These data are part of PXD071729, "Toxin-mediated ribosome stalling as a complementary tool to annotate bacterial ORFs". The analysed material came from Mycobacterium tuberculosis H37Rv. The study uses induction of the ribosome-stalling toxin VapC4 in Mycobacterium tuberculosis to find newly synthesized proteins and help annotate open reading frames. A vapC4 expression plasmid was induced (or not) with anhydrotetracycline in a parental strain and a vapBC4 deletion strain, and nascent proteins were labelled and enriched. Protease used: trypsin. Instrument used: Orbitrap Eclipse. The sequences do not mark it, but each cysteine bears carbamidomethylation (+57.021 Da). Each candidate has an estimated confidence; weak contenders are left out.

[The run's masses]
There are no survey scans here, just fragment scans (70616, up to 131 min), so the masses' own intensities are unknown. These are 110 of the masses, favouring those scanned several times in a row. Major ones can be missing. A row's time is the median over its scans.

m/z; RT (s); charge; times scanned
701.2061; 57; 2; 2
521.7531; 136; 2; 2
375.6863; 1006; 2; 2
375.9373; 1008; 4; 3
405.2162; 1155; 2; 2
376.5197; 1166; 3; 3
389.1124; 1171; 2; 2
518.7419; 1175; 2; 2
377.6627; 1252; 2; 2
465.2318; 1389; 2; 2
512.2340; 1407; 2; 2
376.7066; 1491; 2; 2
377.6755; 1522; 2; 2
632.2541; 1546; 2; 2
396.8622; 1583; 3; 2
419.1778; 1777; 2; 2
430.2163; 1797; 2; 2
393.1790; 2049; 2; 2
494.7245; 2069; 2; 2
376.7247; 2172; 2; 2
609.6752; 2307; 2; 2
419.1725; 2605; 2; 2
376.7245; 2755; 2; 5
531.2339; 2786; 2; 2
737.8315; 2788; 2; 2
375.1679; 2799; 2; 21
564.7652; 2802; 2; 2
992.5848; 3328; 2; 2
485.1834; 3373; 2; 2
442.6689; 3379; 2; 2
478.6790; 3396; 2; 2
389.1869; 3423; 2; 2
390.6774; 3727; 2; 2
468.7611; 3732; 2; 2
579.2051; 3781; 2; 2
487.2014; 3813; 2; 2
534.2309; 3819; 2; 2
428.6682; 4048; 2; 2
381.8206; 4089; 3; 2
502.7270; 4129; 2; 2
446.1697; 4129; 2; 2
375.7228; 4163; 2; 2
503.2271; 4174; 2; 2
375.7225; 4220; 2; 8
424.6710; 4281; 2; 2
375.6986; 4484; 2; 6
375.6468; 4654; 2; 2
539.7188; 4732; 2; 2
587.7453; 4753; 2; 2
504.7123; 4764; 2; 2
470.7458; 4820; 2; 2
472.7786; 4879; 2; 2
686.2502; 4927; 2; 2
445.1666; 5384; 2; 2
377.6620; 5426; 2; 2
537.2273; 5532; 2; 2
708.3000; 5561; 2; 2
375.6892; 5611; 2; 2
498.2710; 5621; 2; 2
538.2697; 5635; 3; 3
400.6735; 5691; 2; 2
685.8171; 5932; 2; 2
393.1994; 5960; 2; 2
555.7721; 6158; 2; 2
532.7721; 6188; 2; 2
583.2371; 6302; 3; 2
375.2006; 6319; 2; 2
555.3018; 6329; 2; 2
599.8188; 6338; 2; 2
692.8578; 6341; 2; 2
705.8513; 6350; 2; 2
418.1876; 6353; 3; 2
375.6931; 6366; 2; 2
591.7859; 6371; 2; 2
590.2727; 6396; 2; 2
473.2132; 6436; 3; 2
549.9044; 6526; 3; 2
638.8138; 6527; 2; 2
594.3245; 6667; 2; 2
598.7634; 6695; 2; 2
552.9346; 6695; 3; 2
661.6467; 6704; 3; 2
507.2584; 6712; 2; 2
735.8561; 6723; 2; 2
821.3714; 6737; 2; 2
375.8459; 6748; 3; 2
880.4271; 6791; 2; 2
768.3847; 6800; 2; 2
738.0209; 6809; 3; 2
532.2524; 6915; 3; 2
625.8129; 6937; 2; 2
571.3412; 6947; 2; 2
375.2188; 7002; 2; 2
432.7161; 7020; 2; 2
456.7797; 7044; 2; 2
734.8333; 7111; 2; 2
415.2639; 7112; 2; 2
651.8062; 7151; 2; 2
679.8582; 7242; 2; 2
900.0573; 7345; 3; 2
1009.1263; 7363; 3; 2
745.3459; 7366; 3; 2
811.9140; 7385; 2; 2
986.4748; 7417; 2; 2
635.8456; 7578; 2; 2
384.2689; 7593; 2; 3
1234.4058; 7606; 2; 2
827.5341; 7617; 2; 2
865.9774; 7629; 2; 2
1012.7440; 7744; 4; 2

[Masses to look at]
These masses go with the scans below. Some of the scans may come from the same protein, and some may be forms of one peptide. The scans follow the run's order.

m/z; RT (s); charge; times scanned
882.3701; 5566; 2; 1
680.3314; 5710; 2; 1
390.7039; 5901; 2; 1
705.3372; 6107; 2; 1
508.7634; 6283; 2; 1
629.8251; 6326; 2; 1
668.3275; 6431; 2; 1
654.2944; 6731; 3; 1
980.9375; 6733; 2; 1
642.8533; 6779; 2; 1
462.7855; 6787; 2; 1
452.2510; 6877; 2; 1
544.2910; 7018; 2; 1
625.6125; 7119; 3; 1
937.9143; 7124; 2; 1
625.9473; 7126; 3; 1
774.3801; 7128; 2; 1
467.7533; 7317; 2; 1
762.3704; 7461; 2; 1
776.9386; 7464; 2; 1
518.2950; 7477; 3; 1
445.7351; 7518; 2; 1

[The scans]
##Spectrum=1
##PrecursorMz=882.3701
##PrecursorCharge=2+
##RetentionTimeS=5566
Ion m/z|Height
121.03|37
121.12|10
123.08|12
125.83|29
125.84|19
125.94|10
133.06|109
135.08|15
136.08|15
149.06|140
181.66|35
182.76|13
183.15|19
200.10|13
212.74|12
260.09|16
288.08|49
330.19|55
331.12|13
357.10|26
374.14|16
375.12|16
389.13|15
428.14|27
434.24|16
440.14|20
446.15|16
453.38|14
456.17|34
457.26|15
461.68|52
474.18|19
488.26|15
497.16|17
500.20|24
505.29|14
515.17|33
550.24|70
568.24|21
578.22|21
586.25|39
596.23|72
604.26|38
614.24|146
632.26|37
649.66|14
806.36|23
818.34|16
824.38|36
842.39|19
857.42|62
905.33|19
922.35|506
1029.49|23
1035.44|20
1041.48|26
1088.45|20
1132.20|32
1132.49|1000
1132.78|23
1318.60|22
Top hit: GTN[Deamidated]GDSVPIPCDTCGGR
Certainty: 85%
Source protein: Chaperone protein DnaJ 2 (dnaJ2, P9WNV7)
Assignments:
- int GDS, 260.09
- int N[Deamidated]GD, 288.08
- b4, 331.12
- int N[Deamidated]GDS, 375.12
- int TN[Deamidated]GD, 389.13
- b5-H2O, 428.14
- b5, 446.15
- y8^2, 461.68
- b6-H2O, 515.17
- y5, 550.24
- a7, 604.26
- b7-H2O, 614.24
- b7, 632.26
- b9-H2O, 824.38
- b9, 842.39
- y8-NH3, 905.33
- y8, 922.35
- y9, 1035.44
- y10, 1132.49
- y12, 1318.60

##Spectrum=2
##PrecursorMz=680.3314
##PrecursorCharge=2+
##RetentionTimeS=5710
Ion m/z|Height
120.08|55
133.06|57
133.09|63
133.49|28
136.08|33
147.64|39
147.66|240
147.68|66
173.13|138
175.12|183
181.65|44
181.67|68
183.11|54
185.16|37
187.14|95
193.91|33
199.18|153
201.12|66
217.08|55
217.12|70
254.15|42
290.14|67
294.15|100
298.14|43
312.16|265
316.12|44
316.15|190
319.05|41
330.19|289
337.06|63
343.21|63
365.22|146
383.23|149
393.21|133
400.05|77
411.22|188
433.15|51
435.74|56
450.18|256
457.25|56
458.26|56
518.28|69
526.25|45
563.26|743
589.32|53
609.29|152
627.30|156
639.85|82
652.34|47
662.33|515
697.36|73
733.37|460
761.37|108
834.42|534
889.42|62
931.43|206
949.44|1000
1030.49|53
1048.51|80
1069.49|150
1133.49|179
Top hit: [Gln->pyro-Glu]-QVTVDTAVLCDR
Certainty: 99%
Source protein: Chaperone protein DnaJ 2 (dnaJ2, P9WNV7)
Assignments:
- int VT-CO, 173.13
- y1, 175.12
- a2, 183.11
- int VT, 201.12
- int DT, 217.08
- y2, 290.14
- b3-H2O, 294.15
- int TVD-H2O, 298.14
- b3, 312.16
- int TVD, 316.15
- a4, 383.23
- b4-H2O, 393.21
- b4, 411.22
- y3-NH3, 433.15
- y3, 450.18
- b5, 526.25
- y4, 563.26
- b6-H2O, 609.29
- b6, 627.30
- y5, 662.33
- y6, 733.37
- y7, 834.42
- y8-H2O, 931.43
- y8, 949.44
- y9-H2O, 1030.49
- y9, 1048.51

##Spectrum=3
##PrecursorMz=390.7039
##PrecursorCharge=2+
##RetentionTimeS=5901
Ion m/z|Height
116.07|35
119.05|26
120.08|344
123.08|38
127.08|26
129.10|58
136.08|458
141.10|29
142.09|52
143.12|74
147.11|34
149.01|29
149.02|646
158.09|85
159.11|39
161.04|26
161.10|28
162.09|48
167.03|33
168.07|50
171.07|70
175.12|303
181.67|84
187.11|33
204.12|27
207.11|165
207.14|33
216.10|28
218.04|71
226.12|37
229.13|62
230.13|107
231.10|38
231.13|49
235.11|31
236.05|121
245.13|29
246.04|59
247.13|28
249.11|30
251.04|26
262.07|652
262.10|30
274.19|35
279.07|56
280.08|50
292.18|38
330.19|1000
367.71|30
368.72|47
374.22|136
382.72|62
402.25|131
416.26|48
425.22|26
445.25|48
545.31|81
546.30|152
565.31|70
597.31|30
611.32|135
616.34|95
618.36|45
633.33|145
Top hit: FSTNGVR
Certainty: 95%
Source protein: Mycofactocin maturase MftC (mftC, P9WJ79)
Assignments:
- imm(F), 120.08
- y1-NH3, 158.09
- y1, 175.12
- a2, 207.11
- b2, 235.11
- y2, 274.19
- y4, 445.25
- y5, 546.30
- y6, 633.33

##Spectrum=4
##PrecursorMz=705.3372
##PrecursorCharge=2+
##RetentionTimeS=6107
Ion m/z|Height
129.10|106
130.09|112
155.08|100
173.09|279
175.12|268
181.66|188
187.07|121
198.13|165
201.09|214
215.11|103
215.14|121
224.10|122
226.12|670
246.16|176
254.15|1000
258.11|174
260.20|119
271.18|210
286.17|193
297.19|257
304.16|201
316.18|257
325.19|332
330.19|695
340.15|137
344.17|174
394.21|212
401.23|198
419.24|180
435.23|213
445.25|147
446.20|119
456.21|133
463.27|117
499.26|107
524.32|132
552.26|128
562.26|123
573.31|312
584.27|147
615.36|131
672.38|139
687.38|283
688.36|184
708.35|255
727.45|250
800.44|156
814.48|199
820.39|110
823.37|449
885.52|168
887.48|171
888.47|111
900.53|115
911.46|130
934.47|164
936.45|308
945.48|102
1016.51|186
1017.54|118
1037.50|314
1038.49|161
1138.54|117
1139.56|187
Top hit: AEATTLDSNQGFR
Certainty: 99%
Source protein: Uncharacterized protein Rv2667 (Rv2667, P9WPC7)
Assignments:
- a2, 173.09
- y1, 175.12
- b2, 201.09
- y6, 708.35
- y7, 823.37
- y8, 936.45
- y9, 1037.50
- y10, 1138.54

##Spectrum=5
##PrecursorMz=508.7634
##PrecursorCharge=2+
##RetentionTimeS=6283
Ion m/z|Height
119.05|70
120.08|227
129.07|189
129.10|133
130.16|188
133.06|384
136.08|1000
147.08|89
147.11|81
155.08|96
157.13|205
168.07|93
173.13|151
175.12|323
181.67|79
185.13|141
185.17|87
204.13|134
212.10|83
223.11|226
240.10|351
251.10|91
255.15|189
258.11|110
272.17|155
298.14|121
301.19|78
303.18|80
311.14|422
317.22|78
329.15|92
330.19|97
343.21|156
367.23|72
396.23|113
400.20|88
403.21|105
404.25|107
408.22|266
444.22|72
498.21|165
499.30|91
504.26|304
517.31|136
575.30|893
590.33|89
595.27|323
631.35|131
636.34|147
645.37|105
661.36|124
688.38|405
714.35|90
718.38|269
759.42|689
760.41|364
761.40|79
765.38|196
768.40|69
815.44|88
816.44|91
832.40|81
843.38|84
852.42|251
Top hit: EQAIATMPR
Certainty: 99%
Source protein: Conserved protein (Rv1978, O53979)
Assignments:
- y1, 175.12
- b2-H2O, 240.10
- y2-NH3, 255.15
- b2, 258.11
- y2, 272.17
- b3-H2O, 311.14
- b3, 329.15
- y3, 403.21
- y4, 504.26
- y5, 575.30
- y6, 688.38
- y7, 759.42
Looks chimeric with: YSETMSLGK [z=2] - y1 147.11, y2 204.13, b2 251.10, y3 317.22, y6 636.34, y7 765.38, y8 852.42

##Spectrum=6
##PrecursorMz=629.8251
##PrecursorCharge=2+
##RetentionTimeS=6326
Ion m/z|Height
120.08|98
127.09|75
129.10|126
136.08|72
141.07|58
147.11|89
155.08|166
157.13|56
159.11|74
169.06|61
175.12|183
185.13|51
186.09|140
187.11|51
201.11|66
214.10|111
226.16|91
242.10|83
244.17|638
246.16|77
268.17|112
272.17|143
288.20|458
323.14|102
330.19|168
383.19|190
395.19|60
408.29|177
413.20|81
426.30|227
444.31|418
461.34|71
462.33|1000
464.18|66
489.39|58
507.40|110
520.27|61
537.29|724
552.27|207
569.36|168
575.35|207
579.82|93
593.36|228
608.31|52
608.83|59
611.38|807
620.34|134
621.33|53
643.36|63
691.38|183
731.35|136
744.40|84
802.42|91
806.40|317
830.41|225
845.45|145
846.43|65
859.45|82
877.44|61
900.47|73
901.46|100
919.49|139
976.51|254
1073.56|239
Top hit: ANPGLDAGGYVPK
Certainty: 99%
Source protein: Protein NrdI (nrdI, P9WIZ3)
Assignments:
- y1-H2O, 129.10
- imm(Y), 136.08
- y1, 147.11
- b2-NH3, 169.06
- b2, 186.09
- y2-H2O, 226.16
- y2, 244.17
- int PGL, 268.17
- b4-NH3, 323.14
- int PGLD, 383.19
- y8-NH3^2, 395.19
- y11^2, 537.29
- y6, 620.34
- y7, 691.38
- y8, 806.40
- y9, 919.49
- y10, 976.51
- y11, 1073.56

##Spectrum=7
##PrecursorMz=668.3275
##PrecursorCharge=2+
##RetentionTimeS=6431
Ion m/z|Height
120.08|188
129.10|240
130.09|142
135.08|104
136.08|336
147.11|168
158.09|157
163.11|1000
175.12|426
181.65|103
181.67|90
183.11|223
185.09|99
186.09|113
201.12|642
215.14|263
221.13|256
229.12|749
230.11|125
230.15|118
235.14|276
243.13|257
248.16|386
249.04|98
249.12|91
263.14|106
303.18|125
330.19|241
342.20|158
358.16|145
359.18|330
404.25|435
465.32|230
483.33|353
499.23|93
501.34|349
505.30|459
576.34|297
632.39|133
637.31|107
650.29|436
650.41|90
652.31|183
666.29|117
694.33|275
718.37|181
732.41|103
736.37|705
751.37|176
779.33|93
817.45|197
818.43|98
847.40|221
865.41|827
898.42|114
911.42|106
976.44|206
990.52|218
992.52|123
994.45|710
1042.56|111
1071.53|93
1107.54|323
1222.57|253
Top hit: LDLEECATGVTK
Certainty: 99%
Source protein: Chaperone protein DnaJ 2 (dnaJ2, P9WNV7)
Assignments:
- y1-H2O, 129.10
- y1-NH3, 130.09
- y1, 147.11
- a2, 201.12
- int LE-CO, 215.14
- b2, 229.12
- int ATG, 230.11
- y2-H2O, 230.15
- int LE, 243.13
- y2, 248.16
- b3, 342.20
- int DLE, 358.16
- y4, 404.25
- y5, 505.30
- y6, 576.34
- y7, 736.37
- y8-H2O, 847.40
- y8, 865.41
- y9-H2O, 976.44
- y9, 994.45
- y10, 1107.54
- y11, 1222.57

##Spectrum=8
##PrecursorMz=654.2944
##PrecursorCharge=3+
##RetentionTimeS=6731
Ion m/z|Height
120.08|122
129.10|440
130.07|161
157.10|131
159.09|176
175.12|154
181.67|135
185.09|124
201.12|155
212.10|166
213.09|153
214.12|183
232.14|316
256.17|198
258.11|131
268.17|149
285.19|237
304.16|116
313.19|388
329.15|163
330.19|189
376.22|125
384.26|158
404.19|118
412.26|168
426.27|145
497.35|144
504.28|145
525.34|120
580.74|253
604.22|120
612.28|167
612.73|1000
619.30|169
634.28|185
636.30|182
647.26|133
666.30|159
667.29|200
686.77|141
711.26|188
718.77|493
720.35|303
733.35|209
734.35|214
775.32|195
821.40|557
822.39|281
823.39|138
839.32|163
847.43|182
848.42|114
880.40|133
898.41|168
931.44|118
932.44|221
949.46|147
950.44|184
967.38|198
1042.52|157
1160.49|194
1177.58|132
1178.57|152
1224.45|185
Top hit: GVGVVIPDPCQQCM[Oxidation]GDGR
Certainty: 99%
Source protein: Chaperone protein DnaJ 2 (dnaJ2, P9WNV7)
Assignments:
- a2, 129.10
- b2, 157.10
- y1, 175.12
- b3, 214.12
- y2, 232.14
- int VGV, 256.17
- a4, 285.19
- b4, 313.19
- a5, 384.26
- y4, 404.19
- b5, 412.26
- a6, 497.35
- b6, 525.34
- y10-CH4SO^2, 580.74
- y10-NH3^2, 604.22
- y10^2, 612.73
- y12-CH4SO^2, 686.77
- y6, 711.26
- y12^2, 718.77
- y13^2, 775.32
- y7, 839.32
- y8, 967.38
- y10, 1224.45

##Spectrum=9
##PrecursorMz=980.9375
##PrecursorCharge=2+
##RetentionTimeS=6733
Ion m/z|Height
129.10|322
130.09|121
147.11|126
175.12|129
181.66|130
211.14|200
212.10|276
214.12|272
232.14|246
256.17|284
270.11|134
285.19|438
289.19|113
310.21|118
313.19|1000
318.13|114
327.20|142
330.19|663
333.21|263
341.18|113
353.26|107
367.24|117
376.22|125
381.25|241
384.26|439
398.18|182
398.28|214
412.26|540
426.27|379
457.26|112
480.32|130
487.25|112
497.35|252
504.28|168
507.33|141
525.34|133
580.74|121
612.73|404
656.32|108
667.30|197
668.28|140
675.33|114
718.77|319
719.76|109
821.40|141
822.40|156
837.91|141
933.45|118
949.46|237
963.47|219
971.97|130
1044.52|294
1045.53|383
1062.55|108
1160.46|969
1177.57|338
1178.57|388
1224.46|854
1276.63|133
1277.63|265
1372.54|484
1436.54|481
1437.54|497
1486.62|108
The same neutral mass as scan 8, at another charge and at about the same time. Recurring here: scan 8's b4, b5, b6, y1, y2, y10, y10^2 and y12^2.
Top hit: GVGVVIPDPCQQCM[Oxidation]GDGR
Certainty: 90%
Source protein: Chaperone protein DnaJ 2 (dnaJ2, P9WNV7)
Assignments:
- a2, 129.10
- y1, 175.12
- b3, 214.12
- y2, 232.14
- int VGV, 256.17
- a4, 285.19
- int VIP, 310.21
- b4, 313.19
- a5, 384.26
- b5, 412.26
- a6, 497.35
- b6-H2O, 507.33
- b6, 525.34
- y10-CH4SO^2, 580.74
- y10^2, 612.73
- y12^2, 718.77
- y10-CH4SO, 1160.46
- y10, 1224.46
- y12-CH4SO, 1372.54
- y12, 1436.54
- y12 13C, 1437.54

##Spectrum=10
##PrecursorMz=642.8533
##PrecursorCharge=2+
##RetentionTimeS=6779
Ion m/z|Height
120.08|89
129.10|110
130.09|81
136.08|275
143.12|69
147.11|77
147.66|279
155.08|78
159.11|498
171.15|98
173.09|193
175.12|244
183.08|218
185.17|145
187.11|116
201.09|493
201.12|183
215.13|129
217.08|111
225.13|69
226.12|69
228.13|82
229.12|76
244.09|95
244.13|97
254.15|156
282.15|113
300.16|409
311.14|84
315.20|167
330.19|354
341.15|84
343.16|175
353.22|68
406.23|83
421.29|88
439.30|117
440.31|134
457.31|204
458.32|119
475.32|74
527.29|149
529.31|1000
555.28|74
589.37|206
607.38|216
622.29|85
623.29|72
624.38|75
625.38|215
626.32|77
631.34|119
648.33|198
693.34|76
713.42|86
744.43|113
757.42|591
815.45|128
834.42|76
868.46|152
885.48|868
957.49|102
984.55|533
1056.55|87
Top hit: EAVVQDIPGVTR isolated at M+1
Certainty: 99%
Source protein: GTPase Der (der, P9WNL3)
Assignments:
- int PG, 155.08
- a2, 173.09
- y1, 175.12
- b2-H2O, 183.08
- b2, 201.09
- int VT, 201.12
- int VQ, 228.13
- int DI, 229.12
- int QD, 244.09
- int PGV, 254.15
- b3-H2O, 282.15
- b3, 300.16
- int VQD, 343.16
- b5, 527.29
- y5, 529.31
- y6-H2O, 624.38
- y7, 757.42
- y8-NH3, 868.46
- y8, 885.48
- y9, 984.55

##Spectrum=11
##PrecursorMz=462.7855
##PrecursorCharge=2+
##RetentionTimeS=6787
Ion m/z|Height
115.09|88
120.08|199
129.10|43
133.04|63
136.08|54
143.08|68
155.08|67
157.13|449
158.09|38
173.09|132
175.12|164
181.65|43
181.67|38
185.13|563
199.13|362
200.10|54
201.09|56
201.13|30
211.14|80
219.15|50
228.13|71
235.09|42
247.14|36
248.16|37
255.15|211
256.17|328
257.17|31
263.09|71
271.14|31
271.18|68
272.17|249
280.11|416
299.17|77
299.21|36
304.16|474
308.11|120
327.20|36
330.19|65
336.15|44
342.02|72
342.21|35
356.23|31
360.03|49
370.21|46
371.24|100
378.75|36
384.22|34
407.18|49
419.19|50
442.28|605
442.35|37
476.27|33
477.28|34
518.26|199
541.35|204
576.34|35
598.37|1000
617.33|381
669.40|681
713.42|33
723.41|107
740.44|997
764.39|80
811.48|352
Top hit: LAAAGVAVPR
Certainty: 99%
Source protein: N5-carboxyaminoimidazole ribonucleotide synthase (purK, P9WHL9)
Assignments:
- int AA-CO, 115.09
- int AA, 143.08
- a2, 157.13
- y1-NH3, 158.09
- y1, 175.12
- b2, 185.13
- int AAG, 200.10
- int AGV, 228.13
- y2-NH3, 255.15
- b3, 256.17
- y5^2, 271.18
- y2, 272.17
- int AAGV, 299.17
- a4, 299.21
- b4, 327.20
- a5, 356.23
- y3, 371.24
- b5, 384.22
- y4, 442.28
- y5, 541.35
- y6, 598.37
- y7, 669.40
- y8-NH3, 723.41
- y8, 740.44
- y9, 811.48
Looks chimeric with: CFVVDER [z=2] - y2 304.16, b2 308.11, b3 407.18, y3 419.19, y4 518.26, y5 617.33, y6 764.39

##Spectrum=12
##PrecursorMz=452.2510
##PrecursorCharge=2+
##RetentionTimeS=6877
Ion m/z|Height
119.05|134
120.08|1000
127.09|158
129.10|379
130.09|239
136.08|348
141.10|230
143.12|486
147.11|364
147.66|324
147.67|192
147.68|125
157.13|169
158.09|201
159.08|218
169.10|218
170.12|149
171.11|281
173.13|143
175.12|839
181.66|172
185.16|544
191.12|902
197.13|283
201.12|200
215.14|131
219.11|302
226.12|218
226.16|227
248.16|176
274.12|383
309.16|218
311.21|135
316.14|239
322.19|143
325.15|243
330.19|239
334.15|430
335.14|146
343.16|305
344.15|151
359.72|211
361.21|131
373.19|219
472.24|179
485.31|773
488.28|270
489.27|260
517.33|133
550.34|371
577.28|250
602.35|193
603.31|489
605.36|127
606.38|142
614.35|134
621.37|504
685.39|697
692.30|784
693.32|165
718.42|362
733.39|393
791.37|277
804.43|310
Top hit: VAMIQVDK
Certainty: 90%
Source protein: DNA polymerase I (polA, P9WNU5)
Assignments:
- y1-H2O, 129.10
- y1-NH3, 130.09
- a2, 143.12
- y1, 147.11
- b2, 171.11
- y3, 361.21
- y4-NH3, 472.24
- y4, 489.27
- y5, 602.35
- y6, 733.39
- y7, 804.43

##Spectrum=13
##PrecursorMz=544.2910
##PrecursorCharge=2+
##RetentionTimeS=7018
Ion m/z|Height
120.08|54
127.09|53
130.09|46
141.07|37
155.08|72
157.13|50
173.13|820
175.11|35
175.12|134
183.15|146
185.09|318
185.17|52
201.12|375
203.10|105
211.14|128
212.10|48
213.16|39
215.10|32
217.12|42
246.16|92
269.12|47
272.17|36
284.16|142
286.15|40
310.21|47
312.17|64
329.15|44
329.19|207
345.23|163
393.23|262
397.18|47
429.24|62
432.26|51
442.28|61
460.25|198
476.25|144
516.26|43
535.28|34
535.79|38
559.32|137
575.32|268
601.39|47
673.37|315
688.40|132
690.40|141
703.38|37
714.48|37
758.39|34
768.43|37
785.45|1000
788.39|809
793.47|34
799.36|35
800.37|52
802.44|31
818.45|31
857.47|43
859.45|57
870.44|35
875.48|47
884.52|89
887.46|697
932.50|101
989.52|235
Top hit: SLVDNVDAVR
Certainty: 99%
Source protein: DNA polymerase I (polA, P9WNU5)
Assignments:
- a2, 173.13
- y1, 175.12
- int LV-CO, 185.17
- b2, 201.12
- int LV, 213.16
- int VD, 215.10
- int VDN, 329.15
- y3, 345.23
- y4, 460.25
- precursor-H2O^2, 535.28
- precursor-H2O^2 13C, 535.79
- y5, 559.32
- y6, 673.37
- y7, 788.39
- y8-NH3, 870.44
- y8, 887.46
Looks chimeric with: TTVPLVTEAR [z=2] - b2 203.10, y2 246.16, y4 476.25, y5 575.32, y6 688.40, y7 785.45, y8 884.52

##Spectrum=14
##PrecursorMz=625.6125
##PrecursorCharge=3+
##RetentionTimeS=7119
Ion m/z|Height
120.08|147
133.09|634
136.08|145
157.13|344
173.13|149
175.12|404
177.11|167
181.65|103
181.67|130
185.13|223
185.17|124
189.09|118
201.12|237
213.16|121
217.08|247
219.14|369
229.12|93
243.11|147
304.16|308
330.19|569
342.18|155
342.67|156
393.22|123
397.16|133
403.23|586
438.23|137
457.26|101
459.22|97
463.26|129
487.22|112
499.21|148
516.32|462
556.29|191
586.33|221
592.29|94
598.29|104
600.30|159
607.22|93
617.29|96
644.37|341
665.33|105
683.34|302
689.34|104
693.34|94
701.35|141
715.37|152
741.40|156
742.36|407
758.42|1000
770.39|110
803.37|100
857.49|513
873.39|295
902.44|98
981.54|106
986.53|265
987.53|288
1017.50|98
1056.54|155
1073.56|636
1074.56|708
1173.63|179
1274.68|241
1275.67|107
Top hit: ISTEEANEQMDAYFAR
Certainty: 90%
Source protein: DNA polymerase I (polA, P9WNU5)
Assignments:
- imm(F), 120.08
- imm(Y), 136.08
- a2, 173.13
- y1, 175.12
- b2, 201.12
- y3, 393.22
- y4, 556.29
- y6, 742.36
- y7, 873.39

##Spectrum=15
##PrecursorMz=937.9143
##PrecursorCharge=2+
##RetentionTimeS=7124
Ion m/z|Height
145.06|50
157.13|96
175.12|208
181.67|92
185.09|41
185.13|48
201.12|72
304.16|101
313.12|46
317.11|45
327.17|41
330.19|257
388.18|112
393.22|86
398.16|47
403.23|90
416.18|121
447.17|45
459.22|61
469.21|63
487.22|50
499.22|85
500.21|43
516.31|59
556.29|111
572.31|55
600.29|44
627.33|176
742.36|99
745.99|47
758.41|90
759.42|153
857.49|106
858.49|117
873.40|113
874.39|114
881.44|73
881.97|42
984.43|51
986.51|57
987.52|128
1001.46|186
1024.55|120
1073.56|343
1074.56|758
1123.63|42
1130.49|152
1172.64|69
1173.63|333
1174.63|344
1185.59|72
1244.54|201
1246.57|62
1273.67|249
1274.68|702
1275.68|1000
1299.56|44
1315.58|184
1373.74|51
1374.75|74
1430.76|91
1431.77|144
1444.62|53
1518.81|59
The same neutral mass as scan 14, at another charge and at about the same time. The peaks in common include scan 14's b2, y1, y3, y4, y6 and y7.
Top hit: ISTEEANEQMDAYFAR
Certainty: 99%
Source protein: DNA polymerase I (polA, P9WNU5)
Assignments:
- y1, 175.12
- b2, 201.12
- y3, 393.22
- int STEE, 447.17
- y4, 556.29
- y5, 627.33
- y6, 742.36
- y7, 873.40
- b8, 874.39
- b9-H2O, 984.43
- y8, 1001.46
- y9, 1130.49
- y10, 1244.54
- y11, 1315.58
- y12, 1444.62

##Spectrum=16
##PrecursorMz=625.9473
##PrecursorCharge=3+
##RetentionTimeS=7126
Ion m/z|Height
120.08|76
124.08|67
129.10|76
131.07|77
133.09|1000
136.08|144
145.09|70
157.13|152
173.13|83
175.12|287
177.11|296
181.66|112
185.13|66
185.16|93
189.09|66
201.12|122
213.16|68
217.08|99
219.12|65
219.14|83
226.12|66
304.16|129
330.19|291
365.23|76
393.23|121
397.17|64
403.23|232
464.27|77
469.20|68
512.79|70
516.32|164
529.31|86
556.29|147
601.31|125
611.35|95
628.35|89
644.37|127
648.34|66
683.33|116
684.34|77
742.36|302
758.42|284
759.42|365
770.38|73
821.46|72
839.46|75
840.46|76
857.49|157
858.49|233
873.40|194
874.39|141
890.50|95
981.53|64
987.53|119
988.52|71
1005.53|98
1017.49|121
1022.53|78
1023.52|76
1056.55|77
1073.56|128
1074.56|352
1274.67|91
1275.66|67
Top hit: ISTEEANEQMDAYFAR isolated at M+1
Certainty: 90%
Source protein: DNA polymerase I (polA, P9WNU5)
Assignments:
- imm(F), 120.08
- imm(Y), 136.08
- a2, 173.13
- y1, 175.12
- b2, 201.12
- y3, 393.23
- y4, 556.29
- y6, 742.36
- y7, 873.40
- b8, 874.39

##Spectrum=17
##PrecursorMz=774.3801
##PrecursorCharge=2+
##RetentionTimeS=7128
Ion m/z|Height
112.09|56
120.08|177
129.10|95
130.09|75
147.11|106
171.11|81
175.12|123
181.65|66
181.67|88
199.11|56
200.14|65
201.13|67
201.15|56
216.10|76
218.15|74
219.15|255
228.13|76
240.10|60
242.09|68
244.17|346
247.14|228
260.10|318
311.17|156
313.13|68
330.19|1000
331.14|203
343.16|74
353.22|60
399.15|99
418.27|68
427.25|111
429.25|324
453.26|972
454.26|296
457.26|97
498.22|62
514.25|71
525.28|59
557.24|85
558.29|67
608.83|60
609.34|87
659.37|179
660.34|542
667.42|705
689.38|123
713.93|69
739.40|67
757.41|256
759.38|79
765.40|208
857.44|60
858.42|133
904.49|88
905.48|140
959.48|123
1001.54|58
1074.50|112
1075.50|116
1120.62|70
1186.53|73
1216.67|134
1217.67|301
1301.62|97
Top hit: FVVQDTGGWEPNAK
Certainty: 99%
Source protein: GTPase Der (der, P9WNL3)
Assignments:
- imm(F), 120.08
- y1-H2O, 129.10
- y1-NH3, 130.09
- y1, 147.11
- y2-H2O, 200.14
- y2-NH3, 201.13
- y2, 218.15
- a2, 219.15
- b2, 247.14
- y4, 429.25
- y5, 558.29
- y8, 858.42
- y9, 959.48
- y10, 1074.50
- y10 13C, 1075.50
- y12, 1301.62

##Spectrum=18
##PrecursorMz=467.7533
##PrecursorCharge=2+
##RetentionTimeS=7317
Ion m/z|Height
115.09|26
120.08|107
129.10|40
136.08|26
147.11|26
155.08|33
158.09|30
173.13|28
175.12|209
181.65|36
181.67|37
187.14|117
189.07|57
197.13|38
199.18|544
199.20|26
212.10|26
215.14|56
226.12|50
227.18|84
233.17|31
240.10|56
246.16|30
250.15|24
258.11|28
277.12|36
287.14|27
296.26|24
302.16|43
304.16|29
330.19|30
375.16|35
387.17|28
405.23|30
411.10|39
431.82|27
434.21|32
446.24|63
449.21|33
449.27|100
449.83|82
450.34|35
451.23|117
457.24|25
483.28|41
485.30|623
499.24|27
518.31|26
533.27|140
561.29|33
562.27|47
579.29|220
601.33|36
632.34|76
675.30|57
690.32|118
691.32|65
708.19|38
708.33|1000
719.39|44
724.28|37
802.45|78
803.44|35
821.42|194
Top hit: LIEQFER
Certainty: 99%
Source protein: Mycofactocin maturase MftC (mftC, P9WJ79)
Assignments:
- imm(F), 120.08
- y1-NH3, 158.09
- y1, 175.12
- a2, 199.18
- b2, 227.18
- int EQ-H2O, 240.10
- int EQ, 258.11
- int FE, 277.12
- y2-NH3, 287.14
- y2, 304.16
- y3-NH3, 434.21
- y3, 451.23
- y4-NH3, 562.27
- y4, 579.29
- y5-H2O, 690.32
- y5, 708.33
- y6, 821.42

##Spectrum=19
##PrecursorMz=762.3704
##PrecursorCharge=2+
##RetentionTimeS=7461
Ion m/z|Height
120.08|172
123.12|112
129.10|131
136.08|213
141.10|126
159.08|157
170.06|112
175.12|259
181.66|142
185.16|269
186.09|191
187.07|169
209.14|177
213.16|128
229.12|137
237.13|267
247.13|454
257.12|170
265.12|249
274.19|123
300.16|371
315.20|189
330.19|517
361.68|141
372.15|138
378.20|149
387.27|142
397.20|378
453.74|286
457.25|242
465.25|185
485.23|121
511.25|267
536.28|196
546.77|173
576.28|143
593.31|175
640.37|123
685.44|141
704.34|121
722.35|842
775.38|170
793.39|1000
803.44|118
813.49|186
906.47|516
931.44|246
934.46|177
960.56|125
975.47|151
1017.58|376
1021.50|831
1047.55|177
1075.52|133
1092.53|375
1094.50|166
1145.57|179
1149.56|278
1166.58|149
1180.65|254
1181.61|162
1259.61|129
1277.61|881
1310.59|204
Top hit: HVLDAGEALDAGQID
Certainty: 99%
Source protein: Uncharacterized protein (ERS007679_04123, A0A0U0R8F5)
Assignments:
- int DA-CO, 159.08
- int VL-CO, 185.16
- int GQ, 186.09
- int DA, 187.07
- a2, 209.14
- int VL, 213.16
- y2-H2O, 229.12
- y2, 247.13
- int AGQ, 257.12
- int LDA, 300.16
- b7^2, 361.68
- int DAGQ, 372.15
- b8^2, 397.20
- b9^2, 453.74
- b4, 465.25
- y5-H2O, 485.23
- b10^2, 511.25
- b5, 536.28
- b11^2, 546.77
- b6, 593.31
- b7-H2O, 704.34
- b7, 722.35
- b8-H2O, 775.38
- b8, 793.39
- b9, 906.47
- y9, 931.44
- b10, 1021.50
- b11, 1092.53
- b12, 1149.56
- b13-H2O, 1259.61
- b13, 1277.61

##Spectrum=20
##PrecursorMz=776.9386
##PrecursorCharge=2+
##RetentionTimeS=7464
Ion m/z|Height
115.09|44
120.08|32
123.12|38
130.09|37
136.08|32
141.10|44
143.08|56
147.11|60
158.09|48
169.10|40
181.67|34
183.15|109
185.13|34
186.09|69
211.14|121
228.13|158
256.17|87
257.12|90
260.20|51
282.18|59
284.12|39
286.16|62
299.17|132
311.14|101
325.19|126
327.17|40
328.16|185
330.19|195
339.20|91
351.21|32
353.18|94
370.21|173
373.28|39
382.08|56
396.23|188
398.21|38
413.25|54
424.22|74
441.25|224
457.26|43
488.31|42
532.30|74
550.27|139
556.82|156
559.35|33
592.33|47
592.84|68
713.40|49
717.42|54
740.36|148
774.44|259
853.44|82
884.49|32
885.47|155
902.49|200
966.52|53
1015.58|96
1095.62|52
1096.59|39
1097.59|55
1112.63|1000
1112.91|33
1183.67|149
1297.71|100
Top hit: AALNAPIQGSAADIIK
Certainty: 99%
Source protein: DNA polymerase I (polA, P9WNU5)
Assignments:
- a2, 115.09
- y1-NH3, 130.09
- int AP-CO, 141.10
- b2, 143.08
- y1, 147.11
- int NA-CO, 158.09
- int AP, 169.10
- int PI-CO, 183.15
- int AL, 185.13
- int NA, 186.09
- int PI, 211.14
- int LN, 228.13
- b3, 256.17
- y2, 260.20
- int API, 282.18
- int ALN, 299.17
- int PIQ, 339.20
- b4-NH3, 353.18
- b4, 370.21
- y3, 373.28
- int LNAP, 396.23
- a5, 413.25
- b5-NH3, 424.22
- b5, 441.25
- y4, 488.31
- y11^2, 556.82
- y5, 559.35
- y12^2, 592.33
- y7, 717.42
- y8, 774.44
- y9-H2O, 884.49
- y9-NH3, 885.47
- y9, 902.49
- y10, 1015.58
- y11, 1112.63
- y12, 1183.67
- y13, 1297.71

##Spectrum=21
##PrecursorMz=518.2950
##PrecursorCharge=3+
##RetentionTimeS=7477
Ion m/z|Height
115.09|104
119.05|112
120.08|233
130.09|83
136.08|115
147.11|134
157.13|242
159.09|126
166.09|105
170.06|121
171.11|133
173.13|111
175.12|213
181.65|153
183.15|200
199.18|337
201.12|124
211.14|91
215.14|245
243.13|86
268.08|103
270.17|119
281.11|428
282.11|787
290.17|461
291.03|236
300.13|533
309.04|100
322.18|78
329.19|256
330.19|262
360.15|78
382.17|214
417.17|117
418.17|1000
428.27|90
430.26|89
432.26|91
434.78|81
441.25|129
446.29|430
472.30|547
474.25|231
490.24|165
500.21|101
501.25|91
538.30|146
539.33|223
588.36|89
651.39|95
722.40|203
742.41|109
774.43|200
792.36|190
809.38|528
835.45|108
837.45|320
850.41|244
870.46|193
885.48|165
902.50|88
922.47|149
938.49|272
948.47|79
Same neutral mass as scan 20, in a different charge state and at about the same time. The peaks in common include that scan's b5, y1, y8 and y9.
Top hit: AALNAPIQGSAADIIK
Certainty: 90%
Source protein: DNA polymerase I (polA, P9WNU5)
Assignments:
- a2, 115.09
- y1-NH3, 130.09
- y1, 147.11
- b5, 441.25
- b6, 538.30
- b7, 651.39
- y8, 774.43
- y9-NH3, 885.48
- y9, 902.50

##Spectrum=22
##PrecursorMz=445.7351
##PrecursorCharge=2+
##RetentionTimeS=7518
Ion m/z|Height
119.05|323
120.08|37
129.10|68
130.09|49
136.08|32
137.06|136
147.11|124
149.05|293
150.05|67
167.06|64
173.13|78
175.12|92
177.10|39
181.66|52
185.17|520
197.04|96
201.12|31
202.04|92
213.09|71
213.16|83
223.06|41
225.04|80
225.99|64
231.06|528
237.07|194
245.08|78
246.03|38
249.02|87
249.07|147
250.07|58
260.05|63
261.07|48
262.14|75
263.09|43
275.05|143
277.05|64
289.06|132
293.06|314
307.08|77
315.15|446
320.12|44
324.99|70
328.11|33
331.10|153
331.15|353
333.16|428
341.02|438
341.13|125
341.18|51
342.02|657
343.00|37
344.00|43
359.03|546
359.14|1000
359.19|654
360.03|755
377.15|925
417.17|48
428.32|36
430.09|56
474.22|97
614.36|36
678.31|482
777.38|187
Top hit: IVGFDPDK
Certainty: 99%
Source protein: Transketolase (tkt, P9WG25)
Assignments:
- imm(F), 120.08
- y1-H2O, 129.10
- y1-NH3, 130.09
- y1, 147.11
- a2, 185.17
- b2, 213.16
- y2, 262.14
- int GFD, 320.12
- int DPD, 328.11
- y6-NH3^2, 331.15
- y3-H2O, 341.18
- y3, 359.19
- y4, 474.22
- y6, 678.31
- y7, 777.38

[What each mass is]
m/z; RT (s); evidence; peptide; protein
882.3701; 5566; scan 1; GTN[Deamidated]GDSVPIPCDTCGGR; dnaJ2
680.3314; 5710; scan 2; [Gln->pyro-Glu]-QVTVDTAVLCDR; dnaJ2
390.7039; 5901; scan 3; FSTNGVR; mftC
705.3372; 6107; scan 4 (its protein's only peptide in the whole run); AEATTLDSNQGFR; Rv2667 (rests on one peptide)
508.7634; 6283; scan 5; EQAIATMPR; Conserved protein (O53979)
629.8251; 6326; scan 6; ANPGLDAGGYVPK; nrdI
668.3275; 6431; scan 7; LDLEECATGVTK; dnaJ2
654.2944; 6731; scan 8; GVGVVIPDPCQQCM[Oxidation]GDGR; dnaJ2
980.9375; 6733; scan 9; GVGVVIPDPCQQCM[Oxidation]GDGR; dnaJ2
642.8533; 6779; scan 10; EAVVQDIPGVTR isolated at M+1; der
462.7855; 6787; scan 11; LAAAGVAVPR; purK
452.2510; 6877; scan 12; VAMIQVDK; polA
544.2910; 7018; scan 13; SLVDNVDAVR; polA
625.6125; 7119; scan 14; ISTEEANEQMDAYFAR; polA
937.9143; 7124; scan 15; ISTEEANEQMDAYFAR; polA
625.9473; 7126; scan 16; ISTEEANEQMDAYFAR isolated at M+1; polA
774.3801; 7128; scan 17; FVVQDTGGWEPNAK; der
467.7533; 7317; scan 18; LIEQFER; mftC
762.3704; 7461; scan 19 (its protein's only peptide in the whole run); HVLDAGEALDAGQID; Uncharacterized protein (A0A0U0R8F5) (rests on one peptide)
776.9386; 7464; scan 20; AALNAPIQGSAADIIK; polA
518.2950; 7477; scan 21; AALNAPIQGSAADIIK; polA
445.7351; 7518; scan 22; IVGFDPDK; tkt

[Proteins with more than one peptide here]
- Scans 1, 2, 7, 8 and 9: 4 peptides of Chaperone protein DnaJ 2 (dnaJ2, P9WNV7). These scans cover residues 124-147, 152-168 and 193-210 of its 382 residues.
- Scans 3 and 18: 2 peptides of Mycofactocin maturase MftC (mftC, P9WJ79). These scans cover residues 8-14 and 98-104 of its 391 residues.
- Scans 10 and 17: 2 peptides of GTPase Der (der, P9WNL3). These scans cover residues 51-62 and 76-89 of its 463 residues.
- Scans 12, 13, 14, 15, 16, 20 and 21: 4 peptides of DNA polymerase I (polA, P9WNU5). These scans cover residues 227-236, 754-769 and 817-840 of its 904 residues.